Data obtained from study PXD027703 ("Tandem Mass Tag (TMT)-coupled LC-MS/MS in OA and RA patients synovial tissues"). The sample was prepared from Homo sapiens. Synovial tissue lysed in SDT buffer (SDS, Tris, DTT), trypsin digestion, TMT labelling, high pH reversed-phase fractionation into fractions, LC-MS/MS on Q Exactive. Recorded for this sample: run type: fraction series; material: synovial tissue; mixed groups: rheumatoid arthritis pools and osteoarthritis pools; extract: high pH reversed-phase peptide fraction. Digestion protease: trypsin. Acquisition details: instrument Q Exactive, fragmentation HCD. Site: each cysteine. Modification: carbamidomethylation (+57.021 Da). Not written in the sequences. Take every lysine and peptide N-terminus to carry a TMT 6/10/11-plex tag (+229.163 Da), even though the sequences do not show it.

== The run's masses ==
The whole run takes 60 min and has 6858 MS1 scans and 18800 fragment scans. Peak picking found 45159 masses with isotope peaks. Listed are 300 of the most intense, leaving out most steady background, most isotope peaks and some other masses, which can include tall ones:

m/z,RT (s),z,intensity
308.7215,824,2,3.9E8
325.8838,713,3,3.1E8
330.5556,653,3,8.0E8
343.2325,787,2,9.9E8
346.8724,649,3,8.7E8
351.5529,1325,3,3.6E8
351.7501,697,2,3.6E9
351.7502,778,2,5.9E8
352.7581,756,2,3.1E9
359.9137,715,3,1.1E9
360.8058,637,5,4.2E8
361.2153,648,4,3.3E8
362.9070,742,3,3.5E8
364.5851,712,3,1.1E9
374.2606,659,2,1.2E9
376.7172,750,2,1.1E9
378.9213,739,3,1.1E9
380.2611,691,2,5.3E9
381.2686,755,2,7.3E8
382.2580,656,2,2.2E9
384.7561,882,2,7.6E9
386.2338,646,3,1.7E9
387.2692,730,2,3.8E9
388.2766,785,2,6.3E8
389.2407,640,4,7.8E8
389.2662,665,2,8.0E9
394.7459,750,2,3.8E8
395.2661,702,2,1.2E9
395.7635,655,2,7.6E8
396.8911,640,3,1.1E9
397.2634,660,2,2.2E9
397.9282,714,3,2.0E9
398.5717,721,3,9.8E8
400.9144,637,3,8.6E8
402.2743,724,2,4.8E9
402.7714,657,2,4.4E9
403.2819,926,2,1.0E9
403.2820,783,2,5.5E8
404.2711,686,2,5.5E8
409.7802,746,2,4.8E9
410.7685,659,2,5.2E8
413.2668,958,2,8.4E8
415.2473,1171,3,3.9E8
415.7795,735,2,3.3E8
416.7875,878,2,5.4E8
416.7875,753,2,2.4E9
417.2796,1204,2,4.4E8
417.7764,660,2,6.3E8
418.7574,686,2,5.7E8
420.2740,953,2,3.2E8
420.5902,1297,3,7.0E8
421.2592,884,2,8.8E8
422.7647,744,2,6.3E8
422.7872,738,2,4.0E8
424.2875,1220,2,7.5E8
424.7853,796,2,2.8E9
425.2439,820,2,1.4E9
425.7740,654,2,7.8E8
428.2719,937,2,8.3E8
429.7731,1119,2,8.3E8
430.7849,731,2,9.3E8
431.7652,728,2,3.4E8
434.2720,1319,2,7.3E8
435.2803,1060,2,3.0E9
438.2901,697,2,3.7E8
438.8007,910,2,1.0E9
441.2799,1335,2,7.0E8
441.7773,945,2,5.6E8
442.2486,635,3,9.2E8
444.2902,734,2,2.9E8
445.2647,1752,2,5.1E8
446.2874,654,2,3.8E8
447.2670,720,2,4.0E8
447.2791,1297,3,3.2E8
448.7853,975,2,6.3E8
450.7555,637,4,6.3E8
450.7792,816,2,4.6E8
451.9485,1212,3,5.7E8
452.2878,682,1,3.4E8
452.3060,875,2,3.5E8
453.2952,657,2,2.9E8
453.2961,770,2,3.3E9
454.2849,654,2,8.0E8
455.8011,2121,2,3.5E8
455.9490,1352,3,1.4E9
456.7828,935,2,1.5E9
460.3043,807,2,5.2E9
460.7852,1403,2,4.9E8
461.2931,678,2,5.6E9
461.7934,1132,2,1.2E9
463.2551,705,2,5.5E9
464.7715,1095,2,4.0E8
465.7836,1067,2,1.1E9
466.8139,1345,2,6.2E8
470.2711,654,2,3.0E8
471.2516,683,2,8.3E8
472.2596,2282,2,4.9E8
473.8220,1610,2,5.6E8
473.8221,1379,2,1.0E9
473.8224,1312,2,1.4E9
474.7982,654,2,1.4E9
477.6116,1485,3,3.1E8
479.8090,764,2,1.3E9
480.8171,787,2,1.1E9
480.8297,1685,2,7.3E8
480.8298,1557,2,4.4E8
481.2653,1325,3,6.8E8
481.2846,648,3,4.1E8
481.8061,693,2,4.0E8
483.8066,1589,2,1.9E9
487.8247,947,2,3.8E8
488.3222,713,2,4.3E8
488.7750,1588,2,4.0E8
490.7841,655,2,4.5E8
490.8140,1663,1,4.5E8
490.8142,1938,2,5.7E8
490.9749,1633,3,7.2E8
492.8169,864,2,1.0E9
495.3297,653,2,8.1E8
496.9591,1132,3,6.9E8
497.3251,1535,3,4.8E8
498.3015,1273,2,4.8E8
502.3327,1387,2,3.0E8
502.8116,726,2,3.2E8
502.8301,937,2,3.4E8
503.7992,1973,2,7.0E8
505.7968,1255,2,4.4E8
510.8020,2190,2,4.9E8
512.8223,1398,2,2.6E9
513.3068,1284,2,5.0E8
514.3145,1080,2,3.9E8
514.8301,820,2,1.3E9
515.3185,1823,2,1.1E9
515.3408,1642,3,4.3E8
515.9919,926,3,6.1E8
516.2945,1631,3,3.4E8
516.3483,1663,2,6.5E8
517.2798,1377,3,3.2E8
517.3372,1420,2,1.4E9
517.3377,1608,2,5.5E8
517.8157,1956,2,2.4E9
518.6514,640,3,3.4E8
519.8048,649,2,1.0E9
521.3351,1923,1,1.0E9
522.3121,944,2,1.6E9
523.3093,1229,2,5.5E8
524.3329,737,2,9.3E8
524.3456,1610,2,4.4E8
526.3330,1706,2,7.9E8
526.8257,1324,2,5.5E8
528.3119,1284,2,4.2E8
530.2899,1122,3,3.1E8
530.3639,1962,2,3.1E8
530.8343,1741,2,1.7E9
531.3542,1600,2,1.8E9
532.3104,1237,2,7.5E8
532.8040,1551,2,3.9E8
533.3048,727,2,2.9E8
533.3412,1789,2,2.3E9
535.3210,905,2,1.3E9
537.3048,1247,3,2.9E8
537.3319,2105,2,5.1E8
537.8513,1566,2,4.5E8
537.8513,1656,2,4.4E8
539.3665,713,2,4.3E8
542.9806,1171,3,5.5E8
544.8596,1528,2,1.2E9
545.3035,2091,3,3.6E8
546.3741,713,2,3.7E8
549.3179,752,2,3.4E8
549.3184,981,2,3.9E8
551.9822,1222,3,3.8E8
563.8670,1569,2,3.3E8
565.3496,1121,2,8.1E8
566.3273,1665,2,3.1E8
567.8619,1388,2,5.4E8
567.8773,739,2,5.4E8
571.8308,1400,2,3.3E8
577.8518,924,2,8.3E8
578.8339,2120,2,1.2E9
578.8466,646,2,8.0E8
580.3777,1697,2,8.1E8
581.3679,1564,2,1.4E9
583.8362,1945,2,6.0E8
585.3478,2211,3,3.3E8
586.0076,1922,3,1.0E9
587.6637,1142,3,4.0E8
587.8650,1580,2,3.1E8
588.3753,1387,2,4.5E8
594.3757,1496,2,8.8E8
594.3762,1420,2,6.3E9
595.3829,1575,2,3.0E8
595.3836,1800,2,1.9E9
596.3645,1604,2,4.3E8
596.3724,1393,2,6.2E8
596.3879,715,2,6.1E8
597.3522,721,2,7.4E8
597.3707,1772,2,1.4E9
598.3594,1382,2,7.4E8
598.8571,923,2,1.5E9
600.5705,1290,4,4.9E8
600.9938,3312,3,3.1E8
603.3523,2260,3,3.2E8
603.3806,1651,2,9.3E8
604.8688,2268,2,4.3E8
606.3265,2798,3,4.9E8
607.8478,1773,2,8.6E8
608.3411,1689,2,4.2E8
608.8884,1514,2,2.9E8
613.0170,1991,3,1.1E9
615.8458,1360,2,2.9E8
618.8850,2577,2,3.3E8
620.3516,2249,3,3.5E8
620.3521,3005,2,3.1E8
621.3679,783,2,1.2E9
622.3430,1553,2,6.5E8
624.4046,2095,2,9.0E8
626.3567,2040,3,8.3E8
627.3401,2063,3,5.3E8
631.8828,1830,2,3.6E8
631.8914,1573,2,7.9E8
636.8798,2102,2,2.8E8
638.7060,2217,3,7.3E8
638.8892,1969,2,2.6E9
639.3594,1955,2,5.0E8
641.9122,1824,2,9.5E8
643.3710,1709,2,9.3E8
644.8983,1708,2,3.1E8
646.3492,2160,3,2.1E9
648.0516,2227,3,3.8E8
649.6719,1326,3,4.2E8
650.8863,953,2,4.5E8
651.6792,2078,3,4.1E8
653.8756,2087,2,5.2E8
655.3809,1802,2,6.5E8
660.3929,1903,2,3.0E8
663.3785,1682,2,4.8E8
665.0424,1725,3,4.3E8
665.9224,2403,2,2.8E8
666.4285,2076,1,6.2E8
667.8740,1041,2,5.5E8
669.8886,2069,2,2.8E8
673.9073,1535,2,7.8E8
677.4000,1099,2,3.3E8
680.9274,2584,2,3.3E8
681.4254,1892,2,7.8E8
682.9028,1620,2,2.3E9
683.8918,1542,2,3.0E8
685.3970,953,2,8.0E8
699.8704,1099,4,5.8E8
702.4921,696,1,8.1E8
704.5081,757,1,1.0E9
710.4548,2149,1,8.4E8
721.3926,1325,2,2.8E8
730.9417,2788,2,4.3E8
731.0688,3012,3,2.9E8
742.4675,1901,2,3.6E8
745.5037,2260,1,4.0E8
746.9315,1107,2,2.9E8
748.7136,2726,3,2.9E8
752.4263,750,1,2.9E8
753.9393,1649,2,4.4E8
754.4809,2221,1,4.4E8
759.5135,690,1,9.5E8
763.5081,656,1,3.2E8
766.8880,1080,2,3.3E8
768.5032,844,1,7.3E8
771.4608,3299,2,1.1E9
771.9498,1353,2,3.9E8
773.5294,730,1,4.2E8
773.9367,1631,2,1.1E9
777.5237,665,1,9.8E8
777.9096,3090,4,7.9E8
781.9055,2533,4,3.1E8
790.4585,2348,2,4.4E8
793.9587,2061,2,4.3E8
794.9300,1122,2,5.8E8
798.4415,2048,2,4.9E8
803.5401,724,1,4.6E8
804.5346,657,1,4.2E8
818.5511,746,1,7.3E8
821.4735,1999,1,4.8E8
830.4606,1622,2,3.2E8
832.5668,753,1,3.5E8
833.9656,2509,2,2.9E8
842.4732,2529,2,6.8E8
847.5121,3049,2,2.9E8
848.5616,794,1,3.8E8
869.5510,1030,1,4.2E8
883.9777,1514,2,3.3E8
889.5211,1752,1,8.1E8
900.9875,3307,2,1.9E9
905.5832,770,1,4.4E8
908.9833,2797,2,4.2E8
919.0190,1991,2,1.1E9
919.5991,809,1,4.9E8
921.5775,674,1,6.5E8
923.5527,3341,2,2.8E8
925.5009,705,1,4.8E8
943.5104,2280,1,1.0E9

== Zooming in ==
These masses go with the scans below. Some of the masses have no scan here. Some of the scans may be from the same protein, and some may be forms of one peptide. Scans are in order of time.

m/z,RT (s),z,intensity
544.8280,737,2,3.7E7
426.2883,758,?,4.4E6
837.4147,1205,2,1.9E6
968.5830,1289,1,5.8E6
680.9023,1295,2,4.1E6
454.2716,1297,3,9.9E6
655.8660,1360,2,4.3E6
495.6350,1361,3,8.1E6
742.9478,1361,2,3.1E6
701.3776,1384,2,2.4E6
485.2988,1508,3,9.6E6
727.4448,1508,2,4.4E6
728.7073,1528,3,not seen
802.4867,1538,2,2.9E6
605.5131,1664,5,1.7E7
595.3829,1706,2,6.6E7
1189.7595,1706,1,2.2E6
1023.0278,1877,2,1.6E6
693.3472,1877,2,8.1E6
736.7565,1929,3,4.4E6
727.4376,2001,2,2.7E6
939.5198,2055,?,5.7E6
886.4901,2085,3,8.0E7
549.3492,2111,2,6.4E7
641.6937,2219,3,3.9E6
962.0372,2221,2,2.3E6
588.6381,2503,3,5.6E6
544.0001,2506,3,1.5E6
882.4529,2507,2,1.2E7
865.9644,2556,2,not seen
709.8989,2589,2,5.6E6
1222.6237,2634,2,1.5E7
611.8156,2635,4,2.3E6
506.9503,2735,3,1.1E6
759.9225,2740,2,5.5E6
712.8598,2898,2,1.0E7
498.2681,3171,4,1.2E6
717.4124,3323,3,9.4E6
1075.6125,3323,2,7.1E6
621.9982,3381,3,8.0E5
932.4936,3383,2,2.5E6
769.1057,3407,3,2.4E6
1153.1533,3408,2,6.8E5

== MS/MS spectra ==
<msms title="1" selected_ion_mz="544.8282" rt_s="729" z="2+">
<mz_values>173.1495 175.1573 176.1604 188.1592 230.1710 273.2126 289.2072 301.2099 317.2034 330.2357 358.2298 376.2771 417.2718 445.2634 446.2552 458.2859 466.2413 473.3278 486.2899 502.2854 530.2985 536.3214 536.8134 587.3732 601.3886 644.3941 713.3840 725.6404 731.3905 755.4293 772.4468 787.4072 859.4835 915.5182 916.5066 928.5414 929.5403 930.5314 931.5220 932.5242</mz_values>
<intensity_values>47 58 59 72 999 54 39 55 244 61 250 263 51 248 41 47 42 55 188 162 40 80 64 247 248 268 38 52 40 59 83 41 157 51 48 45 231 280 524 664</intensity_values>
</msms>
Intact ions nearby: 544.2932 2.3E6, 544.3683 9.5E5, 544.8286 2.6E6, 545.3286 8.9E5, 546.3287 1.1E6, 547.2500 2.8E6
Explained peaks:
intact tag 230.1710
a1+ 289.2072
b1+ 317.2034
y1+ 376.2771
a2+ 417.2718
b2+ 445.2634
b3+ 502.2854
precursor-NH3++ 536.3214
y4+ 587.3732
y5+ 644.3941
b6+ 713.3840
y6-NH3+ 755.4293
y6+ 772.4468
Assignment: SQGPGGK
Est. probability: 0.90
Could also be: none

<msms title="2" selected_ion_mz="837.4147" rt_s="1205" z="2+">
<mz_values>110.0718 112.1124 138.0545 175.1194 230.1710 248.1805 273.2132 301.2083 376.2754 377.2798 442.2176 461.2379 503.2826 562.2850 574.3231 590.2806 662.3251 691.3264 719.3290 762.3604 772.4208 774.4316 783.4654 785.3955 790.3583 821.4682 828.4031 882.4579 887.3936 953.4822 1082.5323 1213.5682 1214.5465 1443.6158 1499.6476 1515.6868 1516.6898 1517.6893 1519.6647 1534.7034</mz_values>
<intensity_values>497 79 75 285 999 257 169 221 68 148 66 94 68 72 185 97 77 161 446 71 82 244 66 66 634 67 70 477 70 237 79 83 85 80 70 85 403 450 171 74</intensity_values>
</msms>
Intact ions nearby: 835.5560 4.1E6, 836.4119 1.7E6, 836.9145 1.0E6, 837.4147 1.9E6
Explained peaks:
immonium H 110.0718
y1+ 175.1194
intact tag 230.1710
a1+ 273.2132
b1+ 301.2083
y3-NH3+ 442.2176
b2+ 461.2379
a3+ 562.2850
b3+ 590.2806
a4+ 691.3264
b4+ 719.3290
a5+ 762.3604
y7+ 785.3955
b5+ 790.3583
y8+ 882.4579
y9+ 953.4822
y10+ 1082.5323
b10+ 1213.5682
Assignment: ACEEAPPSAAHFR as its M+2 isotope
Est. probability: 0.99
Could also be: none

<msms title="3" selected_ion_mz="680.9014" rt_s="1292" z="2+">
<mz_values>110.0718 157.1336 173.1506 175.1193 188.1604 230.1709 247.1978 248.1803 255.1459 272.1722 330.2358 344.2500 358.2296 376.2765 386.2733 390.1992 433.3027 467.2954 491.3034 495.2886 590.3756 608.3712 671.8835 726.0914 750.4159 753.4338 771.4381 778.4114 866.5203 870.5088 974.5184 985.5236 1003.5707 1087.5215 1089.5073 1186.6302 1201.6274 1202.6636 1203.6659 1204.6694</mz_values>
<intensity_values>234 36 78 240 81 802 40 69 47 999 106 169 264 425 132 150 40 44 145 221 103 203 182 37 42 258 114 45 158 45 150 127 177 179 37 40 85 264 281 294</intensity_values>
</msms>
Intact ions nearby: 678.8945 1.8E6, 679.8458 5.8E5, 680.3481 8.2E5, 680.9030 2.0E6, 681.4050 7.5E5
Explained peaks:
immonium H 110.0718
intact tag 230.1709
a1+ 330.2358
b1+ 358.2296
y1+ 376.2765
a2+ 467.2954
y2+ 491.3034
b2+ 495.2886
y3+ 590.3756
b3+ 608.3712
y4+ 753.4338
b4+ 771.4381
y5+ 866.5203
b5+ 870.5088
b6+ 985.5236
y6+ 1003.5707
Assignment: QHLYVDK
Est. probability: 0.90
Could also be: none

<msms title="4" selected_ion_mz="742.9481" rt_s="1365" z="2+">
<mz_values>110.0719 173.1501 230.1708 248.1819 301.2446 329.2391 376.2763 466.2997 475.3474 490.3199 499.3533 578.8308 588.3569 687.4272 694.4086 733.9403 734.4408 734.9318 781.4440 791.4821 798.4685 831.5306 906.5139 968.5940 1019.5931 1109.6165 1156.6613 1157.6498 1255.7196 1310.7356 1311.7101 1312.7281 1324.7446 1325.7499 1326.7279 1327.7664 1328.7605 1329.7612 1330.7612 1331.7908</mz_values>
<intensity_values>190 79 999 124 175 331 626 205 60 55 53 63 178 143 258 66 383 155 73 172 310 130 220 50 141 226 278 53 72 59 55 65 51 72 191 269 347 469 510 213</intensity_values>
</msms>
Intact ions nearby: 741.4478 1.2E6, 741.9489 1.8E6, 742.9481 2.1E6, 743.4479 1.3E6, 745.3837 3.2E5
Explained peaks:
immonium H 110.0719
intact tag 230.1708
a1+ 301.2446
b1+ 329.2391
y1+ 376.2763
b2+ 466.2997
y2+ 475.3474
y8++ 578.8308
y4-NH3+ 687.4272
b4+ 694.4086
precursor-H2O++ 733.9403
precursor-NH3++ 734.4408
b5+ 781.4440
y5+ 791.4821
y6+ 906.5139
y7+ 1019.5931
b8+ 1109.6165
y8+ 1156.6613
Assignment: VHLDSTQVK
Est. probability: 0.99
Could also be: none

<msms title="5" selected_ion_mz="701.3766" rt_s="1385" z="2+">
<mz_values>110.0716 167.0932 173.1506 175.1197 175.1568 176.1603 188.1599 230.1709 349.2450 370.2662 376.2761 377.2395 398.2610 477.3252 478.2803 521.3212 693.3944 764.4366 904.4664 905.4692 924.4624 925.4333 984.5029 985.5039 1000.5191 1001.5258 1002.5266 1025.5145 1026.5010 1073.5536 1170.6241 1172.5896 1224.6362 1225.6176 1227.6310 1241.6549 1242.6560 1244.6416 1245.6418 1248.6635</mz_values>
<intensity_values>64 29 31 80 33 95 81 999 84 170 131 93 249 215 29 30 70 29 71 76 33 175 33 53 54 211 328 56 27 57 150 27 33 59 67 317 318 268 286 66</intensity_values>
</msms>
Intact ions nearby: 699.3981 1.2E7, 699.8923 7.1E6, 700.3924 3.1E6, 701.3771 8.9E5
Explained peaks:
intact tag 230.1709
a1+ 349.2450
y1+ 376.2761
b1+ 377.2395
y2+ 477.3252
b2+ 478.2803
y4+ 693.3944
y5+ 764.4366
y6+ 924.4624
b6+ 925.4333
y7+ 1025.5145
Assignment: FTCATDTK
Est. probability: 0.99
Could also be: none

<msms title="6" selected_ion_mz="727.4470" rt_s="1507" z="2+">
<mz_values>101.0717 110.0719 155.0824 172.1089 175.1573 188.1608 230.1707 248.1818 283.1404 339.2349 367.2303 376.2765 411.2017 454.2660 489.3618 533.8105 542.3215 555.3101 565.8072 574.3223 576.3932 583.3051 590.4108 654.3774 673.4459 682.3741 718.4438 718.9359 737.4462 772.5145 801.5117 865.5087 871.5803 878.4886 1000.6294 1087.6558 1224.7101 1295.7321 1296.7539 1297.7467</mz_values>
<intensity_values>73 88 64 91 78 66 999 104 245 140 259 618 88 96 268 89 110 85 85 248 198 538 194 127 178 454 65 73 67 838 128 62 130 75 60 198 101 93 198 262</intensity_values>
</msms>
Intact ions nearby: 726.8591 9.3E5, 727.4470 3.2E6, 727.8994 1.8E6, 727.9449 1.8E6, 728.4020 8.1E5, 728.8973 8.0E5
Explained peaks:
immonium H 110.0719
intact tag 230.1707
a1+ 339.2349
b1+ 367.2303
y1+ 376.2765
b2+ 454.2660
y2+ 489.3618
a3+ 555.3101
y3+ 576.3932
b3+ 583.3051
a4+ 654.3774
b4+ 682.3741
precursor-H2O++ 718.4438
precursor-NH3++ 718.9359
y5+ 772.5145
y6+ 871.5803
b6+ 878.4886
y7+ 1000.6294
y8+ 1087.6558
Assignment: HSEVPVSLK
Est. probability: 0.99
Could also be: none

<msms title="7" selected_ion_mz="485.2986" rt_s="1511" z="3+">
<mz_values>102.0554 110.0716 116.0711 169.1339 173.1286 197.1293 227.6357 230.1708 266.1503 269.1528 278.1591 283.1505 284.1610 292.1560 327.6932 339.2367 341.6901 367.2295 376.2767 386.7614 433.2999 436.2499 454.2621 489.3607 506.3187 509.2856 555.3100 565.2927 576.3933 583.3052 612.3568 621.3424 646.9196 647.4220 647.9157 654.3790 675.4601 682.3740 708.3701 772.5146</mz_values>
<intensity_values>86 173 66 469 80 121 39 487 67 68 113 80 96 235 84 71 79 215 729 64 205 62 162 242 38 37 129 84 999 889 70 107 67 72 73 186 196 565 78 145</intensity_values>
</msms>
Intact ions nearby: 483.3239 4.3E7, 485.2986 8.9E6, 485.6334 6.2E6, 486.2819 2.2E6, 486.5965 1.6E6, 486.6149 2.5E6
Same neutral mass as scan 6, at another charge and at about the same time. The peaks in common include scan 6's b1+, b2+, b3+, b4+, y1+, y2+, y3+ and y5+.
Explained peaks:
immonium E 102.0554
immonium H 110.0716
internal VP-CO 169.1339
internal VP 197.1293
b2++ 227.6357
intact tag 230.1708
internal PVS-H2O 266.1503
b3-H2O++ 283.1505
internal PVS 284.1610
b3++ 292.1560
a1+ 339.2367
b4++ 341.6901
b1+ 367.2295
y1+ 376.2767
y5++ 386.7614
b2-H2O+ 436.2499
b2+ 454.2621
y2+ 489.3607
a3+ 555.3100
b3-H2O+ 565.2927
y3+ 576.3933
b3+ 583.3052
a4+ 654.3790
y4+ 675.4601
b4+ 682.3740
y5+ 772.5146
Assignment: HSEVPVSLK
Est. probability: 0.99
Could also be: none

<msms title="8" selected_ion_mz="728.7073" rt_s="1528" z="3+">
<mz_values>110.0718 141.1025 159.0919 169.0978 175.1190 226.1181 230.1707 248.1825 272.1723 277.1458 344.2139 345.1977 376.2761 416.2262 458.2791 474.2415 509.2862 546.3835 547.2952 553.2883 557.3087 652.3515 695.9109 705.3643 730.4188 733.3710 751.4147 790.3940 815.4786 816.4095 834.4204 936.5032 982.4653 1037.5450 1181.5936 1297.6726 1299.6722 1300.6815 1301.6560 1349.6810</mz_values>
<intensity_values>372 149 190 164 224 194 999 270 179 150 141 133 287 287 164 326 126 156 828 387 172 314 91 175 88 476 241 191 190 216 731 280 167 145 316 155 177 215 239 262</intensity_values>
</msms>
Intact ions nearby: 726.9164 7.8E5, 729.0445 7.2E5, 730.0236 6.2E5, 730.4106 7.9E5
Explained peaks:
immonium H 110.0718
internal PA-CO 141.1025
immonium W 159.0919
internal PA 169.0978
y1+ 175.1190
internal PAG 226.1181
intact tag 230.1707
y2+ 272.1723
y5++ 277.1458
y4+ 416.2262
b3+ 547.2952
y5+ 553.2883
y6+ 652.3515
b4+ 733.3710
y7+ 751.4147
b5-H2O+ 816.4095
b5+ 834.4204
y9+ 936.5032
y10+ 1037.5450
y12+ 1181.5936
y14+ 1349.6810
Assignment: TTDWTPAGSTGQVVHGSPR as its M+1 isotope
Est. probability: 0.99
Could also be: none

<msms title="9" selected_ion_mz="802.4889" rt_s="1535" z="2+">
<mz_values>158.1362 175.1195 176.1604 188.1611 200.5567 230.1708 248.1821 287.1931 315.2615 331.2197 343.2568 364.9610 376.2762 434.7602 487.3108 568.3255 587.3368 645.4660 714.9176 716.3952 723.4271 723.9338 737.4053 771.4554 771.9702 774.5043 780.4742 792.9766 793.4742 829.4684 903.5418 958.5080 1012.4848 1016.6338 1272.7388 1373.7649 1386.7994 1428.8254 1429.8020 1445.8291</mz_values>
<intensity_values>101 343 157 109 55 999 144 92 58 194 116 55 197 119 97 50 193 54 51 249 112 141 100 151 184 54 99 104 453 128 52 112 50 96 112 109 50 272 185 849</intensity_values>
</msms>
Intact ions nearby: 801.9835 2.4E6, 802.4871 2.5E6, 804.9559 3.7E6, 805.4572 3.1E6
Explained peaks: none made
Assignment: unidentified

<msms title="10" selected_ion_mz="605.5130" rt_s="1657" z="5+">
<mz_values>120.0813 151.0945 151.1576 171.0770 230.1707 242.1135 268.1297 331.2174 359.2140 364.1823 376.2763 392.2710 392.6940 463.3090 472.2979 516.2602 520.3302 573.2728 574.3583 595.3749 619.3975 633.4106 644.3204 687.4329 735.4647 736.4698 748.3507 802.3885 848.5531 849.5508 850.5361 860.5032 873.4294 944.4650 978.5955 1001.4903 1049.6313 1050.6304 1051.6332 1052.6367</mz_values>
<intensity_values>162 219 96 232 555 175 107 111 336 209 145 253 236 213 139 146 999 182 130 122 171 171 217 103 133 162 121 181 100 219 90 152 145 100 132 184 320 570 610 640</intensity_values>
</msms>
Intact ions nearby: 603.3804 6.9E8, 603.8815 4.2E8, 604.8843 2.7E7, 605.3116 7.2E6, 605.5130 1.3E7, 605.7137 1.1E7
Explained peaks: none made
Assignment: not identified

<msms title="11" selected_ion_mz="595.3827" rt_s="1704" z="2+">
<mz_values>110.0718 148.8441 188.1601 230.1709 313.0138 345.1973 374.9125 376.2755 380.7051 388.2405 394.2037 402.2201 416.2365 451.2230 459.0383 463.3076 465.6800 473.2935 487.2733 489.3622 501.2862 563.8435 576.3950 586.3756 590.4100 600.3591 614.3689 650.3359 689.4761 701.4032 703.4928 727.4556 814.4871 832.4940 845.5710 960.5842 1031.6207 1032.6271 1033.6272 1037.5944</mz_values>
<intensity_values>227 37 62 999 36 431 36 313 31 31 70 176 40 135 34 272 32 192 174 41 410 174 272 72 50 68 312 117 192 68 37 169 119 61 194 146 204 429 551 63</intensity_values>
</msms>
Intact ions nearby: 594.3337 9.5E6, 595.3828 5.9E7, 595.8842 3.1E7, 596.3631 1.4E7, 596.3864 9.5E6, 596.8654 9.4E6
Explained peaks:
intact tag 230.1709
b1+ 345.1973
y1+ 376.2755
b2+ 402.2201
y2+ 463.3076
a3+ 473.2935
b3+ 501.2862
y3+ 576.3950
precursor-H2O++ 586.3756
b4+ 614.3689
y4+ 689.4761
b5+ 727.4556
b6+ 814.4871
y6+ 845.5710
Assignment: N[+0.9840]GVILSK
Est. probability: 0.99
Could also be: none

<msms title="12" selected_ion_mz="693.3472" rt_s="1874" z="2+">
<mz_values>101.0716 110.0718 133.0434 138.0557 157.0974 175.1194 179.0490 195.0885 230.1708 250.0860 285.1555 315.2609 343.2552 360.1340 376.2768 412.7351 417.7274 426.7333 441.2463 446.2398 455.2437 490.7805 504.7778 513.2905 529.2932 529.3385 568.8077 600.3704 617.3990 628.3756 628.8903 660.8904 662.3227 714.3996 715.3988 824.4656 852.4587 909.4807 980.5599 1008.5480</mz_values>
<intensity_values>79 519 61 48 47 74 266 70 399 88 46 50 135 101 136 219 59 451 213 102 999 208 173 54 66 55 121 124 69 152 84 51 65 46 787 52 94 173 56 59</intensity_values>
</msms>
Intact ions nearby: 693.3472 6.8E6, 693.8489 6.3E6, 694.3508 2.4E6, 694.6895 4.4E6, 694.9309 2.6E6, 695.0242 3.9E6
Explained peaks:
immonium Q 101.0716
immonium H 110.0718
immonium C(cam) 133.0434
internal GV 157.0974
y1+ 179.0490
internal HG 195.0885
intact tag 230.1708
y2+ 250.0860
internal GVQ 285.1555
a1+ 315.2609
b1+ 343.2552
y3-H2O+ 360.1340
b5-H2O++ 417.7274
b5++ 426.7333
b6-H2O++ 446.2398
b6++ 455.2437
b7++ 504.7778
b2+ 529.3385
b8++ 568.8077
b3+ 600.3704
b4+ 715.3988
a5+ 824.4656
b5+ 852.4587
b6+ 909.4807
a7+ 980.5599
b7+ 1008.5480
Assignment: LWADHGVQAC
Est. probability: 0.99
Could also be: none

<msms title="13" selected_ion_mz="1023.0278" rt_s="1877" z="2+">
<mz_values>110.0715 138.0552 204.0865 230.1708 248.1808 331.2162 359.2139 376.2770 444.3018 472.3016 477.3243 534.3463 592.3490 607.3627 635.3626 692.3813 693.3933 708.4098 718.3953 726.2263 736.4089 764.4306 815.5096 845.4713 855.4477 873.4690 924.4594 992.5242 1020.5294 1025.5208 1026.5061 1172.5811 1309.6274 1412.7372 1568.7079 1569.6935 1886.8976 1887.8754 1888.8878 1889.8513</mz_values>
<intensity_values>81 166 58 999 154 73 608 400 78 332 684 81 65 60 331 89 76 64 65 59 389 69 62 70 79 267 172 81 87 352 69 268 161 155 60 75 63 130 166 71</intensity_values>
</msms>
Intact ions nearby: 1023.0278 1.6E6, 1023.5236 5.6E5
Compared with scan 5, this peptide measures about 643.30 Da heavier. The peaks in common include scan 5's y1+, y2+, y4+, y5+, y6+ and y7+. Moved by the same mass: that scan's b1+ to 1020.5294 (b6+ here), b6+ to 1568.7079 (b11+ here).
Explained peaks:
immonium H 110.0715
intact tag 230.1708
a1+ 331.2162
b1+ 359.2139
y1+ 376.2770
a2+ 444.3018
b2+ 472.3016
y2+ 477.3243
y3+ 592.3490
a3+ 607.3627
b3+ 635.3626
y4+ 693.3933
a4+ 708.4098
b4-H2O+ 718.3953
b4+ 736.4089
y5+ 764.4306
a5+ 845.4713
b5-H2O+ 855.4477
b5+ 873.4690
y6+ 924.4594
b6+ 1020.5294
y7+ 1025.5208
y8+ 1172.5811
y9+ 1309.6274
b11+ 1568.7079
Assignment: EIYTHFTCATDTK
Est. probability: 0.99
Could also be: none

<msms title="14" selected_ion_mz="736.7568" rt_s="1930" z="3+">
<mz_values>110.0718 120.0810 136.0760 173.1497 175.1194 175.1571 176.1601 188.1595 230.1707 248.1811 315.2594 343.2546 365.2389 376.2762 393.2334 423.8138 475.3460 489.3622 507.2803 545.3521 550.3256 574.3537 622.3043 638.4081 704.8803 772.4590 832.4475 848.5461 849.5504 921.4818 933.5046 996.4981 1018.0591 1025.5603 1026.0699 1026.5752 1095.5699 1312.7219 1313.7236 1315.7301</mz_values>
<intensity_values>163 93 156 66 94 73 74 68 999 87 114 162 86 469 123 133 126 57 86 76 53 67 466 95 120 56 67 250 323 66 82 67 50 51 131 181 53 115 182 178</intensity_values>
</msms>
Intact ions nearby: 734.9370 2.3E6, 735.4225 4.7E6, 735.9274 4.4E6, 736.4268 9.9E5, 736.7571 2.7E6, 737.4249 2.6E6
Explained peaks:
intact tag 230.1707
a1+ 315.2594
b1+ 343.2546
y1+ 376.2762
y3++ 423.8138
y2+ 489.3622
b3+ 545.3521
y6++ 574.3537
y10++ 832.4475
y12++ 933.5046
Assignment: LTTINCEEGDKLK
Est. probability: 0.99
Could also be: none

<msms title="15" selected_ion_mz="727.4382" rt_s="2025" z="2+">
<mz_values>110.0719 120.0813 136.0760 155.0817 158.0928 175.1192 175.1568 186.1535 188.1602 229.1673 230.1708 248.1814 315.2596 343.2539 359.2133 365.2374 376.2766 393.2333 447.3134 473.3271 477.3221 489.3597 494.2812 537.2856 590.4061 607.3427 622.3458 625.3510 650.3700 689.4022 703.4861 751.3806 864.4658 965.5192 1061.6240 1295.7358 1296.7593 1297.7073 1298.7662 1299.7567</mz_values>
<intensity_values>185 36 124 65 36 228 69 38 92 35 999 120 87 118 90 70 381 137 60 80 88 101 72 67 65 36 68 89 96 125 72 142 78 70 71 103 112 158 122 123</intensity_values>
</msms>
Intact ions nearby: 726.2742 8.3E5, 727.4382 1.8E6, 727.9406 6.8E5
Explained peaks:
immonium Y 136.0760
intact tag 230.1708
a1+ 365.2374
y1+ 376.2766
b1+ 393.2333
y2+ 489.3597
b2+ 494.2812
y3+ 590.4061
b3+ 622.3458
y4+ 703.4861
b4+ 751.3806
b5+ 864.4658
b6+ 965.5192
Assignment: YTQELTLK
Est. probability: 0.99
Could also be: none

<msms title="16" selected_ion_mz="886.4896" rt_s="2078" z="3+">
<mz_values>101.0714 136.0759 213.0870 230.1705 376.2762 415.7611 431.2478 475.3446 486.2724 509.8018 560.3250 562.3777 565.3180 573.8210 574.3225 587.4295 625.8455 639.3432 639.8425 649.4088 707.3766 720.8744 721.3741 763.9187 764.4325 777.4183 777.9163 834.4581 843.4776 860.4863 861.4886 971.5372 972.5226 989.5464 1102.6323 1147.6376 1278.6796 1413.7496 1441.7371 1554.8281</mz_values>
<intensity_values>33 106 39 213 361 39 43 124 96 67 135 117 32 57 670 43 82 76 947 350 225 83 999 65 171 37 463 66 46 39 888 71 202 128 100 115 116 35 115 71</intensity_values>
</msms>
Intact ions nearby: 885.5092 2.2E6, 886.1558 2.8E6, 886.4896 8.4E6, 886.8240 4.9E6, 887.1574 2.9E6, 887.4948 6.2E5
Explained peaks:
immonium Q 101.0714
immonium Y 136.0759
internal PD 213.0870
intact tag 230.1705
y1+ 376.2762
b4++ 415.7611
y6++ 431.2478
y2+ 475.3446
y7-H2O++ 486.2724
b6++ 509.8018
y3+ 562.3777
b7-H2O++ 565.3180
b7++ 574.3225
b1+ 587.4295
b8++ 639.8425
y4+ 649.4088
b9++ 721.3741
y5+ 764.4325
b10++ 777.9163
b11++ 834.4581
y6-H2O+ 843.4776
y6+ 861.4886
y7-H2O+ 971.5372
y7-NH3+ 972.5226
y7+ 989.5464
y8+ 1102.6323
b7+ 1147.6376
b8+ 1278.6796
a9+ 1413.7496
b9+ 1441.7371
b10+ 1554.8281
Assignment: KGGETSEMYLIQPDSSVK as its M+1 isotope
Est. probability: 0.90
Could also be: none

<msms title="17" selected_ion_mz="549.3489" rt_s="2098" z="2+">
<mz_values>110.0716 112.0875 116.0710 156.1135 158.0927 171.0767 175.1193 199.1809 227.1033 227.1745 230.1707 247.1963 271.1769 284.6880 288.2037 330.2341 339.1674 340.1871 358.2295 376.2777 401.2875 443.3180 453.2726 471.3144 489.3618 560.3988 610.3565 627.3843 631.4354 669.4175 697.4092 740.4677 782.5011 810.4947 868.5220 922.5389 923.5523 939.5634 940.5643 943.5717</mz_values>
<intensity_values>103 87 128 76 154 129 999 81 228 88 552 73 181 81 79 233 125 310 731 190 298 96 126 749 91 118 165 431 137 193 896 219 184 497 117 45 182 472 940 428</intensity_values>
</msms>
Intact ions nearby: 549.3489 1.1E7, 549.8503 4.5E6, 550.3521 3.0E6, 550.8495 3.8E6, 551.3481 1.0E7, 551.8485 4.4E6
Explained peaks:
immonium R-NH3 112.0875
y1-NH3+ 158.0927
y1+ 175.1193
internal LI-CO 199.1809
internal PE 227.1033
internal LI 227.1745
intact tag 230.1707
y2-NH3+ 271.1769
y2+ 288.2037
a1+ 330.2341
internal LPE 340.1871
b1+ 358.2295
y3+ 401.2875
a2+ 443.3180
internal LPEL 453.2726
b2+ 471.3144
y5-NH3+ 610.3565
y5+ 627.3843
a4+ 669.4175
b4+ 697.4092
y6+ 740.4677
a5+ 782.5011
b5+ 810.4947
Assignment: QLPELIR
Est. probability: 0.80
Could also be: QLPEILR (0.20)
These differ only by I and L, which have the same mass.

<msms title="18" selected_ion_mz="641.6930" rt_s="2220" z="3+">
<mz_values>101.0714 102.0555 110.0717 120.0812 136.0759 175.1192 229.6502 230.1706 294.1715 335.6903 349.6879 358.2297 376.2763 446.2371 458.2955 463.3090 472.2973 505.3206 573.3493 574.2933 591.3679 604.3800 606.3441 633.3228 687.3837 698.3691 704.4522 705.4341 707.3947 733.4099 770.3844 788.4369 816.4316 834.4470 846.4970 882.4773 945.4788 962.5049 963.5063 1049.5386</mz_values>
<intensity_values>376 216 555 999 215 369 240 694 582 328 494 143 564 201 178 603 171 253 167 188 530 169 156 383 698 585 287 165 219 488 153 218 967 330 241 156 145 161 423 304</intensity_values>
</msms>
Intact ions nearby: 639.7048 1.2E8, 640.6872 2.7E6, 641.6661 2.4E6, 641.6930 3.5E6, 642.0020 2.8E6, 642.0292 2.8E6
Explained peaks:
immonium Q 101.0714
immonium E 102.0555
immonium F 120.0812
intact tag 230.1706
y1+ 376.2763
y2+ 463.3090
b2+ 472.2973
b3+ 573.3493
y3+ 591.3679
b4+ 687.3837
y4+ 704.4522
a5+ 788.4369
b5+ 816.4316
b6+ 963.5063
Assignment: LETNEFQQLQSK
Est. probability: 0.99
Could also be: none

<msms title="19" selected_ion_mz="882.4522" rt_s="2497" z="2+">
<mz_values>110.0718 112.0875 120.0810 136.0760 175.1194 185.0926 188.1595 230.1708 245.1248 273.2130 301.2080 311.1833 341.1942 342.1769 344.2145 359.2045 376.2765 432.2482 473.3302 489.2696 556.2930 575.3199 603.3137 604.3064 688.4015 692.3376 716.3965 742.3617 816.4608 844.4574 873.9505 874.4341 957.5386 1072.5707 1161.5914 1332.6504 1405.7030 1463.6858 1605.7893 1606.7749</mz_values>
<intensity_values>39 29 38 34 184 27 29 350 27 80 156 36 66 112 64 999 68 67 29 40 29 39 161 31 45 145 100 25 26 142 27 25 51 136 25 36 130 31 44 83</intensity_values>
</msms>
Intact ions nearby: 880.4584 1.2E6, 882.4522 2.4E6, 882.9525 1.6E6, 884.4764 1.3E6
Explained peaks:
immonium R-NH3 112.0875
immonium F 120.0810
y1+ 175.1194
internal PS 185.0926
intact tag 230.1708
y2-NH3+ 245.1248
a1+ 273.2130
b1+ 301.2080
y3-H2O+ 341.1942
y3-NH3+ 342.1769
y3+ 359.2045
b2+ 432.2482
b3+ 489.2696
a4+ 575.3199
b4+ 603.3137
a5+ 688.4015
y6+ 692.3376
b5+ 716.3965
a6+ 816.4608
b6+ 844.4574
b7+ 957.5386
b8+ 1072.5707
y10+ 1161.5914
y12+ 1332.6504
b11+ 1405.7030
y13+ 1463.6858
Assignment: AMGNLQIDFADPSR
Est. probability: 0.99
Could also be: none

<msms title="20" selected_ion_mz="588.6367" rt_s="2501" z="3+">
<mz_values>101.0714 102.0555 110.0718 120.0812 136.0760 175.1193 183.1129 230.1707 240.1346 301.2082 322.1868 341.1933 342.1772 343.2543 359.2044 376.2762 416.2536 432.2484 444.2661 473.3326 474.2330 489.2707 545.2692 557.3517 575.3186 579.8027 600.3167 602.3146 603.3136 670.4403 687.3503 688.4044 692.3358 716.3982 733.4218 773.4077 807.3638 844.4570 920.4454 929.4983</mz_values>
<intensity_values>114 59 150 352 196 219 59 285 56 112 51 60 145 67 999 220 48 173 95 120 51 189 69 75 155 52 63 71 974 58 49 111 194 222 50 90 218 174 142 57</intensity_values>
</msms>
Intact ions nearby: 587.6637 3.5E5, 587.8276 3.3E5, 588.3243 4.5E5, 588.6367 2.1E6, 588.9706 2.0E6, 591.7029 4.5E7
Same neutral mass as scan 19, in a different charge state and at about the same time. The peaks in common include that scan's b2+, b3+, b4+, b5+, b6+, y1+, y3+ and y6+.
Explained peaks:
immonium Q 101.0714
immonium F 120.0812
y1+ 175.1193
intact tag 230.1707
b1+ 301.2082
y3-H2O+ 341.1933
y3-NH3+ 342.1772
y3+ 359.2044
b2+ 432.2484
y4+ 474.2330
b3+ 489.2707
y5+ 545.2692
a4+ 575.3186
b4+ 603.3136
a5+ 688.4044
y6+ 692.3358
b5+ 716.3982
y7+ 807.3638
b6+ 844.4570
y8+ 920.4454
Assignment: AMGNLQIDFADPSR
Est. probability: 0.99
Could also be: none

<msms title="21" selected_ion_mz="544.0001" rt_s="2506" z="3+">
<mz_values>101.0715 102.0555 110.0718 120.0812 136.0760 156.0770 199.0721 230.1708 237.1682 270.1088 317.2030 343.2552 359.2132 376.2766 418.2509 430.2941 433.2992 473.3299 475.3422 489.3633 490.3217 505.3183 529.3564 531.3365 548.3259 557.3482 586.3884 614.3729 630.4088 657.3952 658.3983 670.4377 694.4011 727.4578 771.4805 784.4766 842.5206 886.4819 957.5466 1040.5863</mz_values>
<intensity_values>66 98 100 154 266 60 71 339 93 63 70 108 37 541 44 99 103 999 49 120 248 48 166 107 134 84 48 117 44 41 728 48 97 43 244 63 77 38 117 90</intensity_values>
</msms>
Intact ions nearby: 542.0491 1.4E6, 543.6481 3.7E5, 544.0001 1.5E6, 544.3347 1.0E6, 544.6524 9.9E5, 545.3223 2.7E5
Explained peaks:
immonium E 102.0555
intact tag 230.1708
y2++ 237.1682
b1+ 317.2030
y1+ 376.2766
y2+ 473.3299
b3+ 529.3564
y10++ 657.3952
b4+ 658.3983
b5+ 771.4805
b6+ 842.5206
b7+ 957.5466
b8-H2O+ 1040.5863
Assignment: SLVEIADTVPK
Est. probability: 0.99
Could also be: none

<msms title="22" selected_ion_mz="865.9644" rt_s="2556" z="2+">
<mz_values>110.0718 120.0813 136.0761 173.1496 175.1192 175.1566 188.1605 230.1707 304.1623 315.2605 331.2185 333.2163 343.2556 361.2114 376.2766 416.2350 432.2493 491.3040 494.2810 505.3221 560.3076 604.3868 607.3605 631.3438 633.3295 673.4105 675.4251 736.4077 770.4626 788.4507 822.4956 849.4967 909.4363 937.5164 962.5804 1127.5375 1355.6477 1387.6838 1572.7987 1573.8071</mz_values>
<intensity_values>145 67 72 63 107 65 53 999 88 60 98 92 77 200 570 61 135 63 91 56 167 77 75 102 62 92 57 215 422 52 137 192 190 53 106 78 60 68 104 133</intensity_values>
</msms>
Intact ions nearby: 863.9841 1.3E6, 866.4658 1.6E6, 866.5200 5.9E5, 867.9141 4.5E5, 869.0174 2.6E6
Explained peaks:
immonium F 120.0813
immonium Y 136.0761
intact tag 230.1707
a1+ 333.2163
b1+ 361.2114
y1+ 376.2766
b2+ 432.2493
y2+ 491.3040
b3+ 560.3076
y3+ 604.3868
b4+ 631.3438
y4+ 675.4251
y5+ 822.4956
b6+ 909.4363
y6+ 937.5164
b8+ 1127.5375
b10+ 1355.6477
Assignment: MAQAYDFALDK
Est. probability: 0.99
Could also be: none
Probable second peptide in the scan: TYIELLPPAEK (2+, m/z 866.52): b2+ 494.2810, y2+ 505.3221, y4+ 673.4105, b4+ 736.4077, y5+ 770.4626, b5+ 849.4967, b6+ 962.5804

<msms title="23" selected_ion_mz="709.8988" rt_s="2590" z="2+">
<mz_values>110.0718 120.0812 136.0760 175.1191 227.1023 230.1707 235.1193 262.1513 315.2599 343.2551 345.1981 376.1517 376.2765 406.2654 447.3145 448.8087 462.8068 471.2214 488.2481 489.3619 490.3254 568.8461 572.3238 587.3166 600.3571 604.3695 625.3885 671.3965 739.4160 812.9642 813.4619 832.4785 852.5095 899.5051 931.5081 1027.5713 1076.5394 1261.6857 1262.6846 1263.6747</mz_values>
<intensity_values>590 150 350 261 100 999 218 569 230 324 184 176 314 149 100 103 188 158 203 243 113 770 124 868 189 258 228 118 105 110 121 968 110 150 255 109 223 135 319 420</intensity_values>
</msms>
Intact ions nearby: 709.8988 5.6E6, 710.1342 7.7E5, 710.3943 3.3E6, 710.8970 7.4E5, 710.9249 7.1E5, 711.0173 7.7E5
Explained peaks:
immonium F 120.0812
y1+ 175.1191
intact tag 230.1707
y2+ 262.1513
a1+ 315.2599
b1+ 343.2551
y4-NH3+ 471.2214
y4+ 488.2481
b2+ 490.3254
y5+ 587.3166
b3+ 604.3695
b5+ 832.4785
y9+ 1076.5394
Assignment: LFNLDVPESR
Est. probability: 0.99
Could also be: none

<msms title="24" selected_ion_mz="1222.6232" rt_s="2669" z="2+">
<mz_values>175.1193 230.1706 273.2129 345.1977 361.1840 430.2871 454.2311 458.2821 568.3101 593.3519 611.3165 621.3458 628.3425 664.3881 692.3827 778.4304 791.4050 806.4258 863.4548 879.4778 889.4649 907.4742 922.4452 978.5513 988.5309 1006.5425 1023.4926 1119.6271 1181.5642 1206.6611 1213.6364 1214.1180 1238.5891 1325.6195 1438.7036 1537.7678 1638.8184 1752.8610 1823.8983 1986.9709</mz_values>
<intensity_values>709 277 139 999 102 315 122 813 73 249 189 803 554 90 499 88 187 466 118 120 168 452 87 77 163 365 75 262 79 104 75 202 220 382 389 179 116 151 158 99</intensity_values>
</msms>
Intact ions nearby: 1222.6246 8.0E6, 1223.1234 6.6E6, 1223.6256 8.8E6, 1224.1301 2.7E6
Explained peaks:
y1+ 175.1193
intact tag 230.1706
b1+ 345.1977
y3+ 361.1840
a2+ 430.2871
internal PGIAD 454.2311
b2+ 458.2821
a3+ 593.3519
y6-NH3+ 611.3165
b3+ 621.3458
y6+ 628.3425
a4+ 664.3881
b4+ 692.3827
a5+ 778.4304
y7+ 791.4050
b5+ 806.4258
a6+ 879.4778
b6-H2O+ 889.4649
b6+ 907.4742
y8+ 922.4452
a7+ 978.5513
b7-H2O+ 988.5309
b7+ 1006.5425
y9+ 1023.4926
b8+ 1119.6271
y11+ 1181.5642
b9+ 1206.6611
precursor-NH3++ 1214.1180
y12+ 1238.5891
y13+ 1325.6195
y14+ 1438.7036
y15+ 1537.7678
y16+ 1638.8184
y17+ 1752.8610
y18+ 1823.8983
y19+ 1986.9709
Assignment: DLYANTVLSGGTTMYPGIADR
Est. probability: 0.99
Could also be: none

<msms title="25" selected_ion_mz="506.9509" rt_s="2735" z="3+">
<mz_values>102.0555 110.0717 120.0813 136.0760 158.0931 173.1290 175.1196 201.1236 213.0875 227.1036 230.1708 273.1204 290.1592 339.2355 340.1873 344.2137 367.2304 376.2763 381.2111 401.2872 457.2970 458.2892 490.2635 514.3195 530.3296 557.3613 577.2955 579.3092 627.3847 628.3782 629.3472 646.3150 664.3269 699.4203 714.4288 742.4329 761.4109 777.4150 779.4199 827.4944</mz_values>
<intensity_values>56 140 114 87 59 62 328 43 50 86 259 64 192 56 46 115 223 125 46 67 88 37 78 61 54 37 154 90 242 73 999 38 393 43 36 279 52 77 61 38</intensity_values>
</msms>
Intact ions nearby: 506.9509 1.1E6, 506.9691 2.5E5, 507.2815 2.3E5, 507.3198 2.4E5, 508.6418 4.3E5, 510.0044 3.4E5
Explained peaks:
y1-NH3+ 158.0931
internal LS-CO 173.1290
y1+ 175.1196
internal LS 201.1236
intact tag 230.1708
y2-NH3+ 273.1204
b1+ 344.2137
b2+ 457.2970
y4+ 490.2635
b3+ 514.3195
y5+ 577.2955
y11-H2O++ 579.3092
b4+ 629.3472
y6-H2O+ 646.3150
y6+ 664.3269
b5+ 742.4329
y7+ 777.4150
Assignment: NIGDLLSSSIDR
Est. probability: 0.99
Could also be: none

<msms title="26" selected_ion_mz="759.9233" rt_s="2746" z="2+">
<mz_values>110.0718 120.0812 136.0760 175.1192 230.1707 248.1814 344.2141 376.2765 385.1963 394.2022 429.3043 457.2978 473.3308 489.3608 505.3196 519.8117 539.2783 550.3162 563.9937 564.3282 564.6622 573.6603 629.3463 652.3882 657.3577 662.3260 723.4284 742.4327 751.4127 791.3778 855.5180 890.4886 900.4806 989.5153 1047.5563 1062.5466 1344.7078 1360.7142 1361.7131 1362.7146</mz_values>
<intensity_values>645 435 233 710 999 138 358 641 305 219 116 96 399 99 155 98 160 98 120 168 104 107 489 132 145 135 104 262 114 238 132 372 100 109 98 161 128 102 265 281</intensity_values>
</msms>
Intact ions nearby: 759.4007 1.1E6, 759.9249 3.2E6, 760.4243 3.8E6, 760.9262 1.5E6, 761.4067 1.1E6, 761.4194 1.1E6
Same neutral mass as scan 25, at another charge and at about the same time. The peaks in common include that scan's b1+, b2+, b4+, b5+ and y1+.
Explained peaks:
y1+ 175.1192
intact tag 230.1707
b1+ 344.2141
a2+ 429.3043
b2+ 457.2978
b4+ 629.3463
b5+ 742.4327
precursor-NH3++ 751.4127
b6+ 855.5180
y8+ 890.4886
y10+ 1062.5466
b11+ 1344.7078
Assignment: NIGDLLSSSIDR
Est. probability: 0.99
Could also be: none

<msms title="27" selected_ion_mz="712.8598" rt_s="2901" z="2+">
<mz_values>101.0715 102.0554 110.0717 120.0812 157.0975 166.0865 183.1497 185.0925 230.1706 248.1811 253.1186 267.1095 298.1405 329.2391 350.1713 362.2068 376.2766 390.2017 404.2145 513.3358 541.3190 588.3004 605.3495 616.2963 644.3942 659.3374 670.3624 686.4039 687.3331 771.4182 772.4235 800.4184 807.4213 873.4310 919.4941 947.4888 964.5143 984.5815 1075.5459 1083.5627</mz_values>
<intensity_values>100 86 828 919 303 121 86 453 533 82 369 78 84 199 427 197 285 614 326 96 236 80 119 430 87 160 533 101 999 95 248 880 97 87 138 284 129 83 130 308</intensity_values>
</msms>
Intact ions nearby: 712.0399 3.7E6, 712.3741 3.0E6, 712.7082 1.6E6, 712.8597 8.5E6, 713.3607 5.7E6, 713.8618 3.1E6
Explained peaks:
immonium Q 101.0715
immonium E 102.0554
immonium F 120.0812
internal PS-CO 157.0975
y1+ 166.0865
internal PS 185.0925
intact tag 230.1706
y2+ 253.1186
internal PEA 298.1405
y3+ 350.1713
a1+ 362.2068
b1+ 390.2017
a3+ 588.3004
b3+ 616.2963
a4+ 659.3374
b4+ 687.3331
a5+ 772.4235
b5+ 800.4184
a6+ 919.4941
b6+ 947.4888
b7+ 1075.5459
Assignment: CPEALFQPSF
Est. probability: 0.55
Could also be: CPEAIFQPSF (0.45)
These differ only by I and L, which have the same mass.

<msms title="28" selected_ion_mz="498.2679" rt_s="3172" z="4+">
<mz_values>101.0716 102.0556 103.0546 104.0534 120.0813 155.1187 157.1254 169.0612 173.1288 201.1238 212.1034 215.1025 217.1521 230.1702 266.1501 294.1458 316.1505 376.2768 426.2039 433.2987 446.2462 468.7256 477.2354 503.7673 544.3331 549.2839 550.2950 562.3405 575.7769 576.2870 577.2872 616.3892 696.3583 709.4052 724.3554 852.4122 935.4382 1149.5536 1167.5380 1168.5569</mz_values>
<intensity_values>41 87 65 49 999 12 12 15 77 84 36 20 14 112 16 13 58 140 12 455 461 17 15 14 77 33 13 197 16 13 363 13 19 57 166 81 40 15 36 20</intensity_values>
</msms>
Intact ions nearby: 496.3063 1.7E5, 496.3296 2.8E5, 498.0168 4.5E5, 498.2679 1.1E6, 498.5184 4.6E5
Explained peaks:
immonium Q 101.0716
immonium E 102.0556
immonium M 104.0534
immonium F 120.0813
internal TV-CO 173.1288
internal TV 201.1238
internal VD 215.1025
y2++ 217.1521
intact tag 230.1702
internal TVD 316.1505
y1+ 376.2768
y2+ 433.2987
b2+ 446.2462
y3-H2O+ 544.3331
y3+ 562.3405
b3+ 577.2872
a4+ 696.3583
y4+ 709.4052
b4+ 724.3554
b5+ 852.4122
b8-H2O+ 1149.5536
Assignment: TDMFQTVDLFEGK as its M+1 isotope
Est. probability: 0.99
Could also be: none

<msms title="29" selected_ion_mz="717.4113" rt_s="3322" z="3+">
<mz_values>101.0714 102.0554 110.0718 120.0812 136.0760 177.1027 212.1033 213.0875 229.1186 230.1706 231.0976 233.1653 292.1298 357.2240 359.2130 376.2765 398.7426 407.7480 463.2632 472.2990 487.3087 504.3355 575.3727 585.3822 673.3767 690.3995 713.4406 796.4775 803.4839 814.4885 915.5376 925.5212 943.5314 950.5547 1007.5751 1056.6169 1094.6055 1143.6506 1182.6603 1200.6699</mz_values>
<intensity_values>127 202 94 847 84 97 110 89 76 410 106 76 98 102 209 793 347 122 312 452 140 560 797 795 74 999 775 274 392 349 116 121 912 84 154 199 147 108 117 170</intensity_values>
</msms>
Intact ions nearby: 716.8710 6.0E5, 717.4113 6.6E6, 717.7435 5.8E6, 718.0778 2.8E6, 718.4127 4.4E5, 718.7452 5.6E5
Explained peaks:
immonium Q 101.0714
immonium E 102.0554
immonium F 120.0812
internal TE-H2O 213.0875
internal LD 229.1186
intact tag 230.1706
internal TE 231.0976
internal SGF 292.1298
b1+ 359.2130
y1+ 376.2765
b2+ 472.2990
y2-NH3+ 487.3087
y2+ 504.3355
y3+ 575.3727
b3+ 585.3822
y4-NH3+ 673.3767
y4+ 690.3995
b4+ 713.4406
b5-H2O+ 796.4775
y5+ 803.4839
b5+ 814.4885
a6+ 915.5376
b6-H2O+ 925.5212
b6+ 943.5314
y6+ 950.5547
y7+ 1007.5751
b7+ 1056.6169
y8+ 1094.6055
b8+ 1143.6506
b9-H2O+ 1182.6603
b9+ 1200.6699
Assignment: ELLQTELSGFLDAQK
Est. probability: 0.99
Could also be: none

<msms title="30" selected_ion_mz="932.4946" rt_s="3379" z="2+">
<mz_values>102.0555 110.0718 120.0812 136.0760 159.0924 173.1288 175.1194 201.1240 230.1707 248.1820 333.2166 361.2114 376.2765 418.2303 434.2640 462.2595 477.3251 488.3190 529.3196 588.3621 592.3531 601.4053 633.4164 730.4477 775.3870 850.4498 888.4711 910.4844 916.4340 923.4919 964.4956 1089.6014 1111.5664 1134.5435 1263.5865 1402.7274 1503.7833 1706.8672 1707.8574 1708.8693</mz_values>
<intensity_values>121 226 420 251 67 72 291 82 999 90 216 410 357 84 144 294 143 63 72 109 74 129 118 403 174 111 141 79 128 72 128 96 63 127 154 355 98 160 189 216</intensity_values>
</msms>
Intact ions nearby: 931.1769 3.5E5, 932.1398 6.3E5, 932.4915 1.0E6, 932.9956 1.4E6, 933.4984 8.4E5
Explained peaks:
immonium E 102.0555
internal IS-CO 173.1288
y1+ 175.1194
internal IS 201.1240
intact tag 230.1707
a1+ 333.2166
b1+ 361.2114
a2+ 434.2640
b2+ 462.2595
y4+ 488.3190
y5+ 601.4053
y6+ 730.4477
b5+ 775.3870
b6+ 888.4711
precursor-H2O++ 923.4919
y9+ 1089.6014
b8+ 1134.5435
b9+ 1263.5865
y12+ 1402.7274
y13+ 1503.7833
Assignment: MTPSELMDEIISIR
Est. probability: 0.99
Could also be: none

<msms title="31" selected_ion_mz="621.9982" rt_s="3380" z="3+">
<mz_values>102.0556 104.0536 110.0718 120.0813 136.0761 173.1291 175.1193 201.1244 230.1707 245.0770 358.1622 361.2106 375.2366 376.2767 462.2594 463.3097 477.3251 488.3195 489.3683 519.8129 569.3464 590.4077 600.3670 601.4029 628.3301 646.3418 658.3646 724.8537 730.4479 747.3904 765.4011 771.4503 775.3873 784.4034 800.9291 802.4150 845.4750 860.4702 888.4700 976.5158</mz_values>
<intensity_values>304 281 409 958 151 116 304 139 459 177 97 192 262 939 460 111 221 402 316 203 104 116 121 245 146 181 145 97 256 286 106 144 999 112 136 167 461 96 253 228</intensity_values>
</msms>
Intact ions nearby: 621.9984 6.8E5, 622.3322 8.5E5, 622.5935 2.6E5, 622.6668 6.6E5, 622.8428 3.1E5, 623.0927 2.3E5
The same neutral mass as scan 30, at another charge and at about the same time. Recurring here: scan 30's b1+, b2+, b5+, b6+, y1+, y4+, y5+ and y6+.
Explained peaks:
immonium E 102.0556
immonium M 104.0536
internal IS-CO 173.1291
y1+ 175.1193
internal IS 201.1244
intact tag 230.1707
internal DE 245.0770
internal DEI 358.1622
b1+ 361.2106
y3+ 375.2366
b2+ 462.2594
y4+ 488.3195
y5+ 601.4029
b4-H2O+ 628.3301
b4+ 646.3418
y6+ 730.4479
a5+ 747.3904
b5+ 775.3873
y7+ 845.4750
b6+ 888.4700
y8+ 976.5158
Assignment: MTPSELMDEIISIR
Est. probability: 0.99
Could also be: none

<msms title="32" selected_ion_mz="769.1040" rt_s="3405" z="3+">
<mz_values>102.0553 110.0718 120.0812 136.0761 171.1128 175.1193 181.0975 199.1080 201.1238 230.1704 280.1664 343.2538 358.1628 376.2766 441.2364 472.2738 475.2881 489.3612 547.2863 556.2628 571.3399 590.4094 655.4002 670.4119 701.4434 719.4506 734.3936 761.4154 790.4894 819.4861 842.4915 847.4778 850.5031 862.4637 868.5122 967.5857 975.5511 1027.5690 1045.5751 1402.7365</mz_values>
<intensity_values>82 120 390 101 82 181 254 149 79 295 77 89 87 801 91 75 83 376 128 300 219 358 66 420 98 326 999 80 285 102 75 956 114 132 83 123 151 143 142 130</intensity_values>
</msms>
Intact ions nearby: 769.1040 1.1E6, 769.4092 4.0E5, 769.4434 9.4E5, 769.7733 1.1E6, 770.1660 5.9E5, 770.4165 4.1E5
Explained peaks:
immonium E 102.0553
immonium F 120.0812
internal PT-CO 171.1128
internal PT-H2O 181.0975
internal PT 199.1080
intact tag 230.1704
b1+ 343.2538
internal EDI 358.1628
y1+ 376.2766
internal PTLE 441.2364
y2+ 489.3612
internal PTLED 556.2628
y3+ 590.4094
y4-H2O+ 701.4434
y4+ 719.4506
b4+ 734.3936
y5+ 790.4894
a5+ 819.4861
b5+ 847.4778
b7-H2O+ 1027.5690
b7+ 1045.5751
b10+ 1402.7365
Assignment: IFEDIPTLEDLAETLK
Est. probability: 0.99
Could also be: none

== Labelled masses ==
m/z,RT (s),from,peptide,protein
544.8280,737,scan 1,SQGPGGK,ITGA6 (or a close relative)
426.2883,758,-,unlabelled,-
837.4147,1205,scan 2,ACEEAPPSAAHFR as its M+2 isotope,CILP
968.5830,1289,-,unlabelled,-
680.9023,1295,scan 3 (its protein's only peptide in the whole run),QHLYVDK,SUCLG1 (rests on one peptide)
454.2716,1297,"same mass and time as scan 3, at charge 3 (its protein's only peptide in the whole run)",QHLYVDK,SUCLG1 (rests on one peptide)
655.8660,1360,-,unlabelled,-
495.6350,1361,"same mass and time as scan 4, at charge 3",VHLDSTQVK,CILP
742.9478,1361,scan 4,VHLDSTQVK,CILP
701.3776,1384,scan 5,FTCATDTK,GNAI2 (or a close relative)
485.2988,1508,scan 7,HSEVPVSLK,SPTBN1
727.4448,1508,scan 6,HSEVPVSLK,SPTBN1
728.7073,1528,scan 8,TTDWTPAGSTGQVVHGSPR as its M+1 isotope,CILP
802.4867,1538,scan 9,unlabelled,-
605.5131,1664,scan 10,unlabelled,-
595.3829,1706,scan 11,N[+0.9840]GVILSK,TAGLN
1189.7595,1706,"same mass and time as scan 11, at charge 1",N[+0.9840]GVILSK,TAGLN
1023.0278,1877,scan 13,EIYTHFTCATDTK,GNAI2 (or a close relative)
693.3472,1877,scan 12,LWADHGVQAC,GNAI2
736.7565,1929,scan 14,LTTINCEEGDKLK,IFI16
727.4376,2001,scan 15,YTQELTLK,ITGA6
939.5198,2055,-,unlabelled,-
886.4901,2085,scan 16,KGGETSEMYLIQPDSSVK as its M+1 isotope,FGB
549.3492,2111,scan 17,QLPELIR (I or L uncertain),TYMP (or a close relative)
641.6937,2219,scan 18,LETNEFQQLQSK,IKBIP
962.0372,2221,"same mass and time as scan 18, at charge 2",LETNEFQQLQSK,IKBIP
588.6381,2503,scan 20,AMGNLQIDFADPSR,GNAI2
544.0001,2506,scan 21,SLVEIADTVPK,IPO5 (or a close relative)
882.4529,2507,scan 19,AMGNLQIDFADPSR,GNAI2
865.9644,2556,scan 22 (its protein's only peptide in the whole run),MAQAYDFALDK,CSTF3 (rests on one peptide)
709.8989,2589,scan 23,LFNLDVPESR,CILP
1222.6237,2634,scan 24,DLYANTVLSGGTTMYPGIADR,ACTG1 (or a close relative)
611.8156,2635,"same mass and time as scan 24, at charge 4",DLYANTVLSGGTTMYPGIADR,ACTG1 (or a close relative)
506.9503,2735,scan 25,NIGDLLSSSIDR,IKBIP
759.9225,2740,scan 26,NIGDLLSSSIDR,IKBIP
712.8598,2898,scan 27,CPEALFQPSF (I or L uncertain),ACTG1 (or a close relative)
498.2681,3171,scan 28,TDMFQTVDLFEGK as its M+1 isotope,TAGLN
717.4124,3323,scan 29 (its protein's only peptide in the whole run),ELLQTELSGFLDAQK,S100A1 (rests on one peptide)
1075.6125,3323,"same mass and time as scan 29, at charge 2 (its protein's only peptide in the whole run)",ELLQTELSGFLDAQK,S100A1 (rests on one peptide)
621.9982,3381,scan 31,MTPSELMDEIISIR,MYOF
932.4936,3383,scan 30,MTPSELMDEIISIR,MYOF
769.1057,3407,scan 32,IFEDIPTLEDLAETLK,IFI16
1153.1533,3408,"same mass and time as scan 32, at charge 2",IFEDIPTLEDLAETLK,IFI16

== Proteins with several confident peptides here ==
- Scans 1 and 15: 2 peptides of Integrin alpha-6 (ITGA6, P23229). These scans cover residues 121-127 and 587-594 of its 1130 residues. 1 of the peptides could also come from a close relative.
- Scans 2, 4, 8 and 23: 4 peptides of Cartilage intermediate layer protein 1 (CILP, O75339). These scans cover residues 96-114, 680-688, 741-750 and 901-913 of its 1184 residues.
- Scans 5, 12, 13, 19 and 20: 4 peptides of Guanine nucleotide-binding protein G(i) subunit alpha-2 (GNAI2, P04899). These scans cover residues 87-100, 131-140 and 319-331 of its 355 residues. 2 of the peptides could also come from a close relative.
- Scans 11 and 28: 2 peptides of Transgelin (TAGLN, Q01995). These scans cover residues 58-64 and 109-121 of its 201 residues.
- Scans 14 and 32: 2 peptides of Gamma-interferon-inducible protein 16 (IFI16, Q16666). These scans cover residues 68-83 and 722-734 of its 785 residues.
- Scans 18, 25 and 26: 2 peptides of Inhibitor of nuclear factor kappa-B kinase-interacting protein (IKBIP, Q70UQ0). These scans cover residues 81-92 and 213-224 of its 350 residues.
- Scans 24 and 27: 2 peptides of Actin, cytoplasmic 2 (ACTG1, P63261). These scans cover residues 257-266 and 292-312 of its 375 residues. Each could also come from a close relative.